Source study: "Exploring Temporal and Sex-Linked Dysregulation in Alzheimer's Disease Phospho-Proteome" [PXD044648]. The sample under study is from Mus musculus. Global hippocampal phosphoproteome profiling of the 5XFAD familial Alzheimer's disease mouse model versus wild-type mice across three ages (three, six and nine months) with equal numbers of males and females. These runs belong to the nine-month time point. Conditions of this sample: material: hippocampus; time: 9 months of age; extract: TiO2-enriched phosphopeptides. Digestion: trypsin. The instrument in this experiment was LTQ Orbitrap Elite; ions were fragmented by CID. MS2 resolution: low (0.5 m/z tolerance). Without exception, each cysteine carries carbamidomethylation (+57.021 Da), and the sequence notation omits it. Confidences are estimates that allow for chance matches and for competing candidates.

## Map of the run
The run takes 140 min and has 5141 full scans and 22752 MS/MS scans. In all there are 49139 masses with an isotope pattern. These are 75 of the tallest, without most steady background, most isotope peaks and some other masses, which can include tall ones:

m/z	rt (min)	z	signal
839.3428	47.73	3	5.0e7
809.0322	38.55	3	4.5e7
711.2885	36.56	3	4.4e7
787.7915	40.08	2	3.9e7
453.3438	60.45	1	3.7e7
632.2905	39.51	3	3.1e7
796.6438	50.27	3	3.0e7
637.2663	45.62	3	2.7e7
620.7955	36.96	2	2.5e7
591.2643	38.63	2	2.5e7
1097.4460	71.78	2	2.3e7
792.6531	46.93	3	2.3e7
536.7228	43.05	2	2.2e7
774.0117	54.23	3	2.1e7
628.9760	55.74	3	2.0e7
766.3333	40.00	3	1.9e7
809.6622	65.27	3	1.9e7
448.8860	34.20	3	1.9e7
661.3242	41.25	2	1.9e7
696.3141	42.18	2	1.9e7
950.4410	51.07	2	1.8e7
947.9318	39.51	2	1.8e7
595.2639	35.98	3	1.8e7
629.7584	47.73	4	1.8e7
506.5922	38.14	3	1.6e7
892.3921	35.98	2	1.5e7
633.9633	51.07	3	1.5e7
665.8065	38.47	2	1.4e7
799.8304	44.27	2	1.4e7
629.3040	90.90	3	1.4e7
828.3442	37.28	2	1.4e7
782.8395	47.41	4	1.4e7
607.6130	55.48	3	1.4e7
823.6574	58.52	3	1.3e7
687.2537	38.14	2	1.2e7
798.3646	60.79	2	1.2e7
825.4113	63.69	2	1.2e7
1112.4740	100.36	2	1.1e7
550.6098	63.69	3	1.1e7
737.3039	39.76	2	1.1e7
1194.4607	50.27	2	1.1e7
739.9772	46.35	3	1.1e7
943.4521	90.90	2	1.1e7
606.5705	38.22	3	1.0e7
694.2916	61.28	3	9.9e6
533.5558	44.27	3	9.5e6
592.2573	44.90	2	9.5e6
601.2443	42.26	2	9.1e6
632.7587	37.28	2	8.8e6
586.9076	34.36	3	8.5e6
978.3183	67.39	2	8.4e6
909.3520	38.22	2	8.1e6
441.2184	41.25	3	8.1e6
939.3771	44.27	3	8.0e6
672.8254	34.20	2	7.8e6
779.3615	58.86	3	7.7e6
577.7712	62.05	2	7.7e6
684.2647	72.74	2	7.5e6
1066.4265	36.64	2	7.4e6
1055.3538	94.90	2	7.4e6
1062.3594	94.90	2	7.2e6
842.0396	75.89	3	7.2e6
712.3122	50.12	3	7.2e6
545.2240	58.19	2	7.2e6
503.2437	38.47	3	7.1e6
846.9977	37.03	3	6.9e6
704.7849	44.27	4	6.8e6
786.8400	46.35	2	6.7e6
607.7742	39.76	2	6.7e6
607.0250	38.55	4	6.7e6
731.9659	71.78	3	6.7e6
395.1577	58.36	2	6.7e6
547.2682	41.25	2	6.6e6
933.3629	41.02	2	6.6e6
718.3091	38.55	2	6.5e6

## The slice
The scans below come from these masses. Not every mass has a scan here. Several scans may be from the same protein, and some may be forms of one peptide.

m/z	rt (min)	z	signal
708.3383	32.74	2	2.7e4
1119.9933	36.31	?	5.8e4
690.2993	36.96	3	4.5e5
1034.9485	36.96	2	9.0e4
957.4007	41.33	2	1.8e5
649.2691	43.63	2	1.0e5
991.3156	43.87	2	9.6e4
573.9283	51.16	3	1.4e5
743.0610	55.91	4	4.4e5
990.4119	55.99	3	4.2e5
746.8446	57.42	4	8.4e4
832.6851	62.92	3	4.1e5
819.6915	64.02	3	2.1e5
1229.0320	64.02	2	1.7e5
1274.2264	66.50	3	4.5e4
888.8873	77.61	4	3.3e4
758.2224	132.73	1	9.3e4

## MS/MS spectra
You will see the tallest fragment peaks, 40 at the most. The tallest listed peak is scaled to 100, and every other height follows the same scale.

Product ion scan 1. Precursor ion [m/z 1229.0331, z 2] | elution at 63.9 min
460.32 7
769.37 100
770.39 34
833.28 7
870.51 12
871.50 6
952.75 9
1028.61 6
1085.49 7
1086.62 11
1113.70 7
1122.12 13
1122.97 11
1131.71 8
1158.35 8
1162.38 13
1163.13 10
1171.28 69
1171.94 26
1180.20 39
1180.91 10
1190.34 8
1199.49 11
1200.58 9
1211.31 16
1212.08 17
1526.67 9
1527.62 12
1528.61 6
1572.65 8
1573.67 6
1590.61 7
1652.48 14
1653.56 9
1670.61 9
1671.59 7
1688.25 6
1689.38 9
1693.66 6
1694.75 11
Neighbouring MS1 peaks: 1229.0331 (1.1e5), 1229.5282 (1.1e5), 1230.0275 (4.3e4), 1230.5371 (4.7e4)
ID: DVATS(ph)PIS(ph)PTENNTTPPDALTR
How sure: strong
Next best: DVAT(ph)SPIS(ph)PTENNTTPPDALTR, very weak
Too few site-determining ions to place the modification firmly.
Protein: non-specific serine/threonine protein kinase (Pak1, G5E884)
Fragment matches (top candidate): y4 = 460.32 | y7 = 769.37 | y7 isotope = 770.39 | b8-H3PO4 = 833.28 | y8 = 870.51 | y8 isotope = 871.50 | y17++ = 952.75 | y10 = 1085.49 | y19++ = 1086.62 | y20++ = 1122.12 | y21-H2O++ = 1162.38 | y21++ = 1171.28 | prec-H3PO4++ = 1180.20 | y11 = 1199.49 | y11 isotope = 1200.58 | y14 = 1526.67 | b15-H3PO4 = 1590.61 | b15-H2O = 1670.61 | y15 = 1693.66

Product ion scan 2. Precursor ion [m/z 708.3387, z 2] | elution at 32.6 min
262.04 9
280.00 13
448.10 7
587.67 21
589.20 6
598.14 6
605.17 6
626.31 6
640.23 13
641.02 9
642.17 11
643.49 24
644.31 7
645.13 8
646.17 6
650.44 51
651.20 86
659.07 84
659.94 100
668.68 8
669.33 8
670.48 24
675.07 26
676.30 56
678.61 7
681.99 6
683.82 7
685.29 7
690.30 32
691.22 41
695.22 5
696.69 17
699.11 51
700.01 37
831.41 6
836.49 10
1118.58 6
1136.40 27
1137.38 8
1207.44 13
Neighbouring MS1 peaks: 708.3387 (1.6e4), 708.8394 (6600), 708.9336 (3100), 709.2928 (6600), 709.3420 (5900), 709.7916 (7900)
ID: HAAPAPSAKSS(ph)PSK
How sure: weak
Next best: HAAPAPSAKS(ph)SPSK, very weak; HAAPAPSAKSSPS(ph)K, very weak
Too few site-determining ions to place the modification firmly.
Protein: Dihydropyrimidinase-related protein 1 (Crmp1, P97427)
Fragment matches (top candidate): b3-H2O = 262.04 | b3 = 280.00 | b5 = 448.10 | y13++ = 640.23 | prec-H3PO4++ = 659.07 | b8-H2O = 685.29 | y6-H2O = 695.22 | prec-H2O++ = 699.11 | b9 = 831.41 | y11-H2O = 1118.58 | y11 = 1136.40 | y11 isotope = 1137.38 | y12 = 1207.44

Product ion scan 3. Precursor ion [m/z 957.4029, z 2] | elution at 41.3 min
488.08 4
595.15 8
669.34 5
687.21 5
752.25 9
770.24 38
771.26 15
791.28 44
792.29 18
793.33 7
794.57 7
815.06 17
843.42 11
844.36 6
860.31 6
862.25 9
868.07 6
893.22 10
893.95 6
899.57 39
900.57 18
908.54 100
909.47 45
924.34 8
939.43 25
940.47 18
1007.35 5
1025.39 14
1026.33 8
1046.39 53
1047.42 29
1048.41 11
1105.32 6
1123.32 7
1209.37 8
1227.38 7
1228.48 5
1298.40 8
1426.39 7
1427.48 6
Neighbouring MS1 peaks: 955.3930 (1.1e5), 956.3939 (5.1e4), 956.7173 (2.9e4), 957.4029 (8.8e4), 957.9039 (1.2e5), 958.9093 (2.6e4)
ID: VEGSN(deam)GAAT(ph)PSAPVCGSGSK
How sure: strong
Protein: SRC kinase signaling inhibitor 1 (Srcin1, Q9QWI6)
Fragment matches: b5 = 488.08 | y6 = 595.15 | b8-H2O = 669.34 | b8 = 687.21 | b9-H3PO4 = 770.24 | y8 = 791.28 | y8 isotope = 792.29 | y17++ = 815.06 | y18++ = 843.42 | y9 = 862.25 | prec-H3PO4++ = 908.54 | b12-H3PO4 = 1025.39 | b12-H3PO4 isotope = 1026.33 | y11 = 1046.39 | y11 isotope = 1047.42 | b12-H2O = 1105.32 | b12 = 1123.32 | y12-H2O = 1209.37 | y12 = 1227.38 | y12 isotope = 1228.48 | y13 = 1298.40 | y15 = 1426.39 | y15 isotope = 1427.48

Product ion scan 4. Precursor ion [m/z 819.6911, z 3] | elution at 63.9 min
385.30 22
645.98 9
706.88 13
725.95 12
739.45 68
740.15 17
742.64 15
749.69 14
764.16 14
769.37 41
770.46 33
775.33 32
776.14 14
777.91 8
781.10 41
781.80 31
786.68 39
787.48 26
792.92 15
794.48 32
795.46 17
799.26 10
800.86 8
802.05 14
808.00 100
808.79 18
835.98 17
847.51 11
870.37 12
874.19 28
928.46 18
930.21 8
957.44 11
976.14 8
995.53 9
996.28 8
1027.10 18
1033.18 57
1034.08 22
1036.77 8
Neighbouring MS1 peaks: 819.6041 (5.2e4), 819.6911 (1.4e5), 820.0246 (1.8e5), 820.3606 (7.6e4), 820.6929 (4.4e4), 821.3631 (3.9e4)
ID: DVATS(ph)PIS(ph)PTENNTTPPDALTR
How sure: weak
Next best: DVAT(ph)SPIS(ph)PTENNTTPPDALTR, very weak
Too few site-determining ions to place the modification firmly.
Protein: non-specific serine/threonine protein kinase (Pak1, G5E884), if the peptide is right
Fragment matches (top candidate): y7++ = 385.30 | y14++ or b7 = 764.16 | y7 = 769.37 | prec-H3PO4+++ = 786.68 | b14++ = 794.48 | b15-H2O++ = 835.98 | y15++ = 847.51 | y8 = 870.37 | b9-H3PO4 = 930.21

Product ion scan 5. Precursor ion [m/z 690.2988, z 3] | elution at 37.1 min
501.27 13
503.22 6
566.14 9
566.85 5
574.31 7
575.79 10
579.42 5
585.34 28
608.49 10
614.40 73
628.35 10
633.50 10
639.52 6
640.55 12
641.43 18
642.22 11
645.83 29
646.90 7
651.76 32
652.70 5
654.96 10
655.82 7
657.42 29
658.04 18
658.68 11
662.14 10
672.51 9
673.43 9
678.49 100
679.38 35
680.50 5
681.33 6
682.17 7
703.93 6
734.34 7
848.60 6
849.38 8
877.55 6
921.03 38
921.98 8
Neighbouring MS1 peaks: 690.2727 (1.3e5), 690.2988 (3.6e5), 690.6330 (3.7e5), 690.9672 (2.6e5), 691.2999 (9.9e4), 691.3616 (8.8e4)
ID: EVSGPNETSS(ph)PGSEKPSGSR
How sure: moderate
Next best: EVSGPNETS(ph)SPGSEKPSGSR, very weak
Too few site-determining ions to place the modification firmly.
Protein: SRC kinase signaling inhibitor 1 (Srcin1, Q9QWI6)
Fragment matches (top candidate): y10++ = 501.27 | y5 = 503.22 | b11-H2O++ = 574.31 | y18+++ or y6-NH3 = 614.40 | y12++ = 628.35 | prec-H3PO4+++ = 658.04 | y13++ = 678.49 | y17++ = 877.55 | y18++ = 921.03

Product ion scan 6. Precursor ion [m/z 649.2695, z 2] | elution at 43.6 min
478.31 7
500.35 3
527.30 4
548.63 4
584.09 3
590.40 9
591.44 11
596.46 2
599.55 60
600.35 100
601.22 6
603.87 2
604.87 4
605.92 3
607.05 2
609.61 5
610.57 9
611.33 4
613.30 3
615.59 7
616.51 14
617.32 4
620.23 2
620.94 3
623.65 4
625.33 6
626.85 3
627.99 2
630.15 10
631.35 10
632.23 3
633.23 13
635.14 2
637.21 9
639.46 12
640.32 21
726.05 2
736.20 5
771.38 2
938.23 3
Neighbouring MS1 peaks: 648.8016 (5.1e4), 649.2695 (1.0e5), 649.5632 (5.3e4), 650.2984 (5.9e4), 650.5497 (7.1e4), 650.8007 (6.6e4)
ID: MLDS(ph)PSHTAMK
How sure: moderate
Next best: MLDSPSHT(ph)AMK, very weak; MLDSPS(ph)HTAMK, very weak
Too few site-determining ions to place the modification firmly.
Protein: HEAT repeat-containing protein 5B (Heatr5b, Q8C547)
Fragment matches (top candidate): prec-H3PO4++ = 600.35 | b6-H3PO4 = 613.30 | prec-H2O++ = 640.32 | y7 = 771.38 | y8 = 938.23

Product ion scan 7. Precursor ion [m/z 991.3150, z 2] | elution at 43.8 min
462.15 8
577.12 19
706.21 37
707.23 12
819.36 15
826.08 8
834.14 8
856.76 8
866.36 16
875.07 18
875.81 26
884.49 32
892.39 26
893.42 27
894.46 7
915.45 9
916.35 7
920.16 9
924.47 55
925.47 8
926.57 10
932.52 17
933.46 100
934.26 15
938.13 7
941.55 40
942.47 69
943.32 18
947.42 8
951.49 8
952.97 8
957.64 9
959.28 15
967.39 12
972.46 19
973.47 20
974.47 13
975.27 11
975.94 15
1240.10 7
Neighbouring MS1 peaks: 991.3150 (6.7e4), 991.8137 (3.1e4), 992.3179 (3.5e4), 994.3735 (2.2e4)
ID: ESS(ph)DS(ph)T(ph)NTTIEDEDAK
How sure: very weak
Next best: ESS(ph)DS(ph)TNT(ph)TIEDEDAK, very weak; ES(ph)S(ph)DS(ph)TNTTIEDEDAK, very weak; ES(ph)SDS(ph)T(ph)NTTIEDEDAK, very weak
Too few site-determining ions to place the modification firmly.
Protein: Calcium/calmodulin-dependent protein kinase type II subunit beta (Camk2b, P28652), if the peptide is right
Fragment matches (top candidate): y4 = 462.15 | y5 = 577.12 | y6 = 706.21 | y6 isotope = 707.23 | y7 = 819.36 | y8 = 920.16 | prec-H3PO4++ = 942.47

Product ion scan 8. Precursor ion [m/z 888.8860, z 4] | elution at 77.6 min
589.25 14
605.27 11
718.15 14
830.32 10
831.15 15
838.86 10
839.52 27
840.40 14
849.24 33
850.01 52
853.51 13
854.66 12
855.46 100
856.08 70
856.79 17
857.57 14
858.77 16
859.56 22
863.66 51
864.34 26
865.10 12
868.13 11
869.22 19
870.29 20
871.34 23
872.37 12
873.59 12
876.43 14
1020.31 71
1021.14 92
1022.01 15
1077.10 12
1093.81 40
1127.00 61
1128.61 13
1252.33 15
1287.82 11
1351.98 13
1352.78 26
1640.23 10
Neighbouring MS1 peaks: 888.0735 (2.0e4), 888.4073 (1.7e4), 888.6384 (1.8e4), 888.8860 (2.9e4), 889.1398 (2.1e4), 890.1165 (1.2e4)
ID: KLGGLLPAGGEN(deam)GPEATDVS(ph)DEDEAAEMEDEAVR
How sure: weak
Next best: KLGGLLPAGGENGPEATDVS(ph)DEDEAAEMEDEAVR at M+1, very weak
The extra dalton could be deamidation or an isotope peak.
Protein: 1-phosphatidylinositol 4,5-bisphosphate phosphodiesterase delta-1 (Plcd1, Q8R3B1), if the peptide is right
Fragment matches (top candidate): y5 = 589.25 | y6 = 718.15 | y15-H3PO4++ or b18++ = 839.52 | y7 = 849.24 | b10 = 864.34 | b25++ = 1252.33 | b26++ = 1287.82 | b27++ or y26-H3PO4++ = 1352.78 | b32++ = 1640.23

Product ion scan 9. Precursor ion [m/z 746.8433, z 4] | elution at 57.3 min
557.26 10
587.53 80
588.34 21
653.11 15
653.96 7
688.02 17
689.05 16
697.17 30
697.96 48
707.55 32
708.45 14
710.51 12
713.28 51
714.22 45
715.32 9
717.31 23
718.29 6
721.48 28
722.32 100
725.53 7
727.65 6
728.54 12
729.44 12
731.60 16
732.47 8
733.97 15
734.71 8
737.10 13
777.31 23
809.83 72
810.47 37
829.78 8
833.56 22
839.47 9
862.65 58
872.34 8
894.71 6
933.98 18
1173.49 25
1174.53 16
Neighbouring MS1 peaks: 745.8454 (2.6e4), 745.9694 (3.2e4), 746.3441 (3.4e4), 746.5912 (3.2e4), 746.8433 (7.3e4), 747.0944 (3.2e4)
ID: unknown

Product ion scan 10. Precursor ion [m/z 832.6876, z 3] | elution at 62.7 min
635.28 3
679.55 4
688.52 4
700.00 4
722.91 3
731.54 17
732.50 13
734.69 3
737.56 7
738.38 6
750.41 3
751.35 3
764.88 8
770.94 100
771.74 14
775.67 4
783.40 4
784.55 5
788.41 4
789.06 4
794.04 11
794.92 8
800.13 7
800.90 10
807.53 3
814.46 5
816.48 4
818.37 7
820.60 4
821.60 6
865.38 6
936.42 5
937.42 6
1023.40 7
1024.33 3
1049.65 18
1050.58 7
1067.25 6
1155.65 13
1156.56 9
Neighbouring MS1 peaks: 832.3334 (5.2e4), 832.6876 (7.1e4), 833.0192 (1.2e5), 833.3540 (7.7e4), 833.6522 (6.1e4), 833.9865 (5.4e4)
ID: GEPDPERSS(ph)PPMLSADDAEYPR
How sure: moderate
Next best: GEPDPERS(ph)SPPMLSADDAEYPR, very weak
Too few site-determining ions to place the modification firmly.
Protein: SRC kinase signaling inhibitor 1 (Srcin1, Q9QWI6)
Fragment matches (top candidate): y5 = 635.28 | b13-H3PO4++ = 688.52 | y13++ = 731.54 | y6 = 750.41 | y20+++ = 770.94 | b15++ = 816.48 | y7 = 865.38 | b9-H3PO4 = 937.42 | y9 = 1023.40 | y9 isotope = 1024.33 | y18++ = 1049.65 | y20++ = 1155.65

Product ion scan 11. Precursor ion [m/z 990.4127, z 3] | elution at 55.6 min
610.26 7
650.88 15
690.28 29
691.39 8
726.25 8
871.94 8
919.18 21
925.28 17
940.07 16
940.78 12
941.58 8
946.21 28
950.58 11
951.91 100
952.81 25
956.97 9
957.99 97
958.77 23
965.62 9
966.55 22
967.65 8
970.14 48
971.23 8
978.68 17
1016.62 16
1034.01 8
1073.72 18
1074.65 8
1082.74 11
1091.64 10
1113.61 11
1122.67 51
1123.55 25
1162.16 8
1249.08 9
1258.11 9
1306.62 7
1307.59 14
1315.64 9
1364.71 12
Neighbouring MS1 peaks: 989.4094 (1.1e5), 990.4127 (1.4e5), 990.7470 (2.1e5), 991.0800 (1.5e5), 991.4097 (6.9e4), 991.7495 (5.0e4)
ID: LQDS(ph)SDPDTGSEEEVSSRLS(ph)PPHSPR
How sure: very weak
Next best: LQDSS(ph)DPDTGSEEEVSSRLS(ph)PPHSPR, very weak; LQDS(ph)SDPDTGSEEEVSS(ph)RLSPPHSPR, very weak; LQDS(ph)SDPDTGSEEEVS(ph)SRLSPPHSPR, very weak
Too few site-determining ions to place the modification firmly.
Protein: Rho guanine nucleotide exchange factor 2 (Arhgef2, Q60875), if the peptide is right
Fragment matches (top candidate): y11++ = 650.88 | y6 = 690.28 | y6 isotope = 691.39 | b6 = 726.25 | y23+++ = 871.94 | prec-H3PO4+++ = 957.99 | y8 = 970.14 | y8 isotope = 971.23 | y18++ = 1016.62 | y20-H3PO4++ or y19++ = 1073.72 | b20-H3PO4++ = 1091.64 | y20-H2O++ = 1113.61 | y20++ = 1122.67 | y23-H3PO4++ = 1258.11 | y24-H3PO4++ = 1315.64 | y24++ = 1364.71

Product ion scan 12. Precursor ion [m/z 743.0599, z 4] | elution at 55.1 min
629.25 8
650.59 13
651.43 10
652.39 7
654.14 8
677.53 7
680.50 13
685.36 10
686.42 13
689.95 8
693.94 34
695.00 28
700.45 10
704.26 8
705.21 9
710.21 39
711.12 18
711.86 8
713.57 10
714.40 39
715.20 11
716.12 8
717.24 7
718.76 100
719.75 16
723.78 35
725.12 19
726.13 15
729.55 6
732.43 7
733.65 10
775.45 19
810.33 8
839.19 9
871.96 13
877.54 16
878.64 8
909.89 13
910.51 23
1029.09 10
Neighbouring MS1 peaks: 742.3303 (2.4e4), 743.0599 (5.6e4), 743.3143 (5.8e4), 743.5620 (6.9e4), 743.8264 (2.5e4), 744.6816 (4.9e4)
ID: LQDS(ph)SDPDTGSEEEVSSRLS(ph)PPHSPR
How sure: very weak
Next best: LQDS(ph)SDPDTGSEEEVSSRLSPPHS(ph)PR, very weak; LQDSS(ph)DPDTGSEEEVSSRLS(ph)PPHSPR, very weak; LQDSS(ph)DPDTGSEEEVSSRLSPPHS(ph)PR, very weak
Too few site-determining ions to place the modification firmly.
Protein: Rho guanine nucleotide exchange factor 2 (Arhgef2, Q60875), if the peptide is right
Fragment matches (top candidate): y12++ = 700.45 | prec-H3PO4++++ = 718.76 | y23+++ = 871.96

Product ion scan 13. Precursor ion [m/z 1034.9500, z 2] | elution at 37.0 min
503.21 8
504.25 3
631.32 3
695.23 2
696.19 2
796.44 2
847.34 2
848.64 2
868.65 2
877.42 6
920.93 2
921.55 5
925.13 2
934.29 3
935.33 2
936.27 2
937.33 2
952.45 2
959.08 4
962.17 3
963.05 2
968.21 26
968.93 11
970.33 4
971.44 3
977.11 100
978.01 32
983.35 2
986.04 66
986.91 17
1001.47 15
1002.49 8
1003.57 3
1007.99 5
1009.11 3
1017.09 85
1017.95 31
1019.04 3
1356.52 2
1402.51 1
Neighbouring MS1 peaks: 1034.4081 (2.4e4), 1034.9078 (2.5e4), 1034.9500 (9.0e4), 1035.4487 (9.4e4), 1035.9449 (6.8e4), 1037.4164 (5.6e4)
ID: EVSGPNETSS(ph)PGSEKPSGSR
How sure: moderate
Next best: EVSGPNETS(ph)SPGSEKPSGSR, very weak; EVSGPNET(ph)SSPGSEKPSGSR, very weak
Too few site-determining ions to place the modification firmly.
Protein: SRC kinase signaling inhibitor 1 (Srcin1, Q9QWI6)
Fragment matches (top candidate): y5 = 503.21 | y5 isotope = 504.25 | y6 = 631.32 | b7-H2O = 695.23 | b8-H2O = 796.44 | y8 = 847.34 | y17++ = 877.42 | y18++ = 920.93 | b10-H3PO4 = 970.33 | prec-H3PO4++ = 986.04 | y10 = 1001.47 | y10 isotope = 1002.49 | y13 = 1356.52

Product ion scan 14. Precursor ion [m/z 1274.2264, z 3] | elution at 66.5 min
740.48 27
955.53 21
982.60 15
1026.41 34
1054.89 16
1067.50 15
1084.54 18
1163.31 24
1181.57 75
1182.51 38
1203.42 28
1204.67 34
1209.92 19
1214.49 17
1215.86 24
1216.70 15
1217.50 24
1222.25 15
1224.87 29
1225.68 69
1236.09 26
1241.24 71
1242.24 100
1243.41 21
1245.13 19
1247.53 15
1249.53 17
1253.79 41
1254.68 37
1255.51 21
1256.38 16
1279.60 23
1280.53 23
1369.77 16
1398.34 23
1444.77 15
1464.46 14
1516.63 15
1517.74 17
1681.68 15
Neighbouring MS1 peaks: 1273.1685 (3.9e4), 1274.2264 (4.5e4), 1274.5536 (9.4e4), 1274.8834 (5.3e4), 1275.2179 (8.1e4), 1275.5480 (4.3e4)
ID: IVEGQGQGADAGPSADEVNNNTCSAVPPEGLMDS(ph)PEK
How sure: weak
Protein: Kinesin-like protein KIF1A (Kif1a, P33173), if the peptide is right
Fragment matches: b10 or b20++ = 955.53 | b11 = 1026.41 | y9-H2O = 1067.50 | y10-H3PO4 = 1084.54 | y11-H3PO4 = 1181.57 | b25++ = 1222.25 | prec-H3PO4+++ = 1241.24 | b14-H2O = 1249.53 | y11 = 1279.60 | y12-H3PO4 = 1280.53 | y25++ = 1369.77 | y26++ = 1398.34 | b18 = 1681.68

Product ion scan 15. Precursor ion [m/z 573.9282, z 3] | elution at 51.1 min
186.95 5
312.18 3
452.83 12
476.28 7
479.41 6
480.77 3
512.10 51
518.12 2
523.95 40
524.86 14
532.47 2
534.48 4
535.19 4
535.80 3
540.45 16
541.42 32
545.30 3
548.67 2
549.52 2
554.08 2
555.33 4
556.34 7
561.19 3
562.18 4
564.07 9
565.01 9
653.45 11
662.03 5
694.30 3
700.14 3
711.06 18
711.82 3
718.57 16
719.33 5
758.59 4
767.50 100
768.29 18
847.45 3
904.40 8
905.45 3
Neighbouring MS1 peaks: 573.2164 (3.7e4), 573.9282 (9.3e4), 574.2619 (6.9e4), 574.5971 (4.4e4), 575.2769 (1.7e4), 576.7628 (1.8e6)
ID: SVLDS(ph)PSRLDEEHR
How sure: weak
Next best: SVLDSPS(ph)RLDEEHR, very weak
Too few site-determining ions to place the modification firmly.
Protein: Dystrobrevin (Dtnb, G3UXK0)
Fragment matches (top candidate): b2 = 186.95 | y2 = 312.18 | b8-H2O++ = 452.83 | y12+++ = 512.10 | prec-H3PO4+++ = 541.42 | b5-H2O = 564.07 | y10++ = 653.45 | y11-H3PO4++ = 662.03 | y11++ = 711.06 | y12-H3PO4++ = 718.57 | y12++ = 767.50 | b8-H2O = 904.40 | b8-H2O isotope = 905.45

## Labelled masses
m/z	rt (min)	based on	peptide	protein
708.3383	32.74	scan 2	HAAPAPSAKSS(ph)PSK (site uncertain)	Crmp1
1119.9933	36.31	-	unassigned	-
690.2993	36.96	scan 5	EVSGPNETSS(ph)PGSEKPSGSR (site uncertain)	Srcin1
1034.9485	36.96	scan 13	EVSGPNETSS(ph)PGSEKPSGSR (site uncertain)	Srcin1
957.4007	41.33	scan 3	VEGSN(deam)GAAT(ph)PSAPVCGSGSK	Srcin1
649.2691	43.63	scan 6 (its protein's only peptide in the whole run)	MLDS(ph)PSHTAMK (site uncertain)	Heatr5b (rests on one peptide)
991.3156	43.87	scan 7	ESS(ph)DS(ph)T(ph)NTTIEDEDAK (only a guess)	Camk2b, if the peptide is right
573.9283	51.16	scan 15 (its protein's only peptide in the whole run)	SVLDS(ph)PSRLDEEHR (site uncertain)	Dtnb (rests on one peptide)
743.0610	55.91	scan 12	LQDS(ph)SDPDTGSEEEVSSRLS(ph)PPHSPR (only a guess)	Arhgef2, if the peptide is right
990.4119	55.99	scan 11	LQDS(ph)SDPDTGSEEEVSSRLS(ph)PPHSPR (only a guess)	Arhgef2, if the peptide is right
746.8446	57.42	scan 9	unassigned	-
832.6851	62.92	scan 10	GEPDPERSS(ph)PPMLSADDAEYPR (site uncertain)	Srcin1
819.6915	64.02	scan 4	DVATS(ph)PIS(ph)PTENNTTPPDALTR (only a guess)	Pak1, if the peptide is right
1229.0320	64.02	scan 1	DVATS(ph)PIS(ph)PTENNTTPPDALTR (site uncertain)	Pak1
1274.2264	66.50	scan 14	IVEGQGQGADAGPSADEVNNNTCSAVPPEGLMDS(ph)PEK (uncertain)	Kif1a, if the peptide is right
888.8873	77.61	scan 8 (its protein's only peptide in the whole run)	KLGGLLPAGGEN(deam)GPEATDVS(ph)DEDEAAEMEDEAVR (only a guess)	Plcd1, if the peptide is right (rests on one peptide)
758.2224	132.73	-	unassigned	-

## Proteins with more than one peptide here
- Scans 3, 5, 10 and 13: 3 peptides of SRC kinase signaling inhibitor 1 (Srcin1, Q9QWI6). These scans cover residues 39-60, 667-686 and 1213-1232 of its 1250 residues.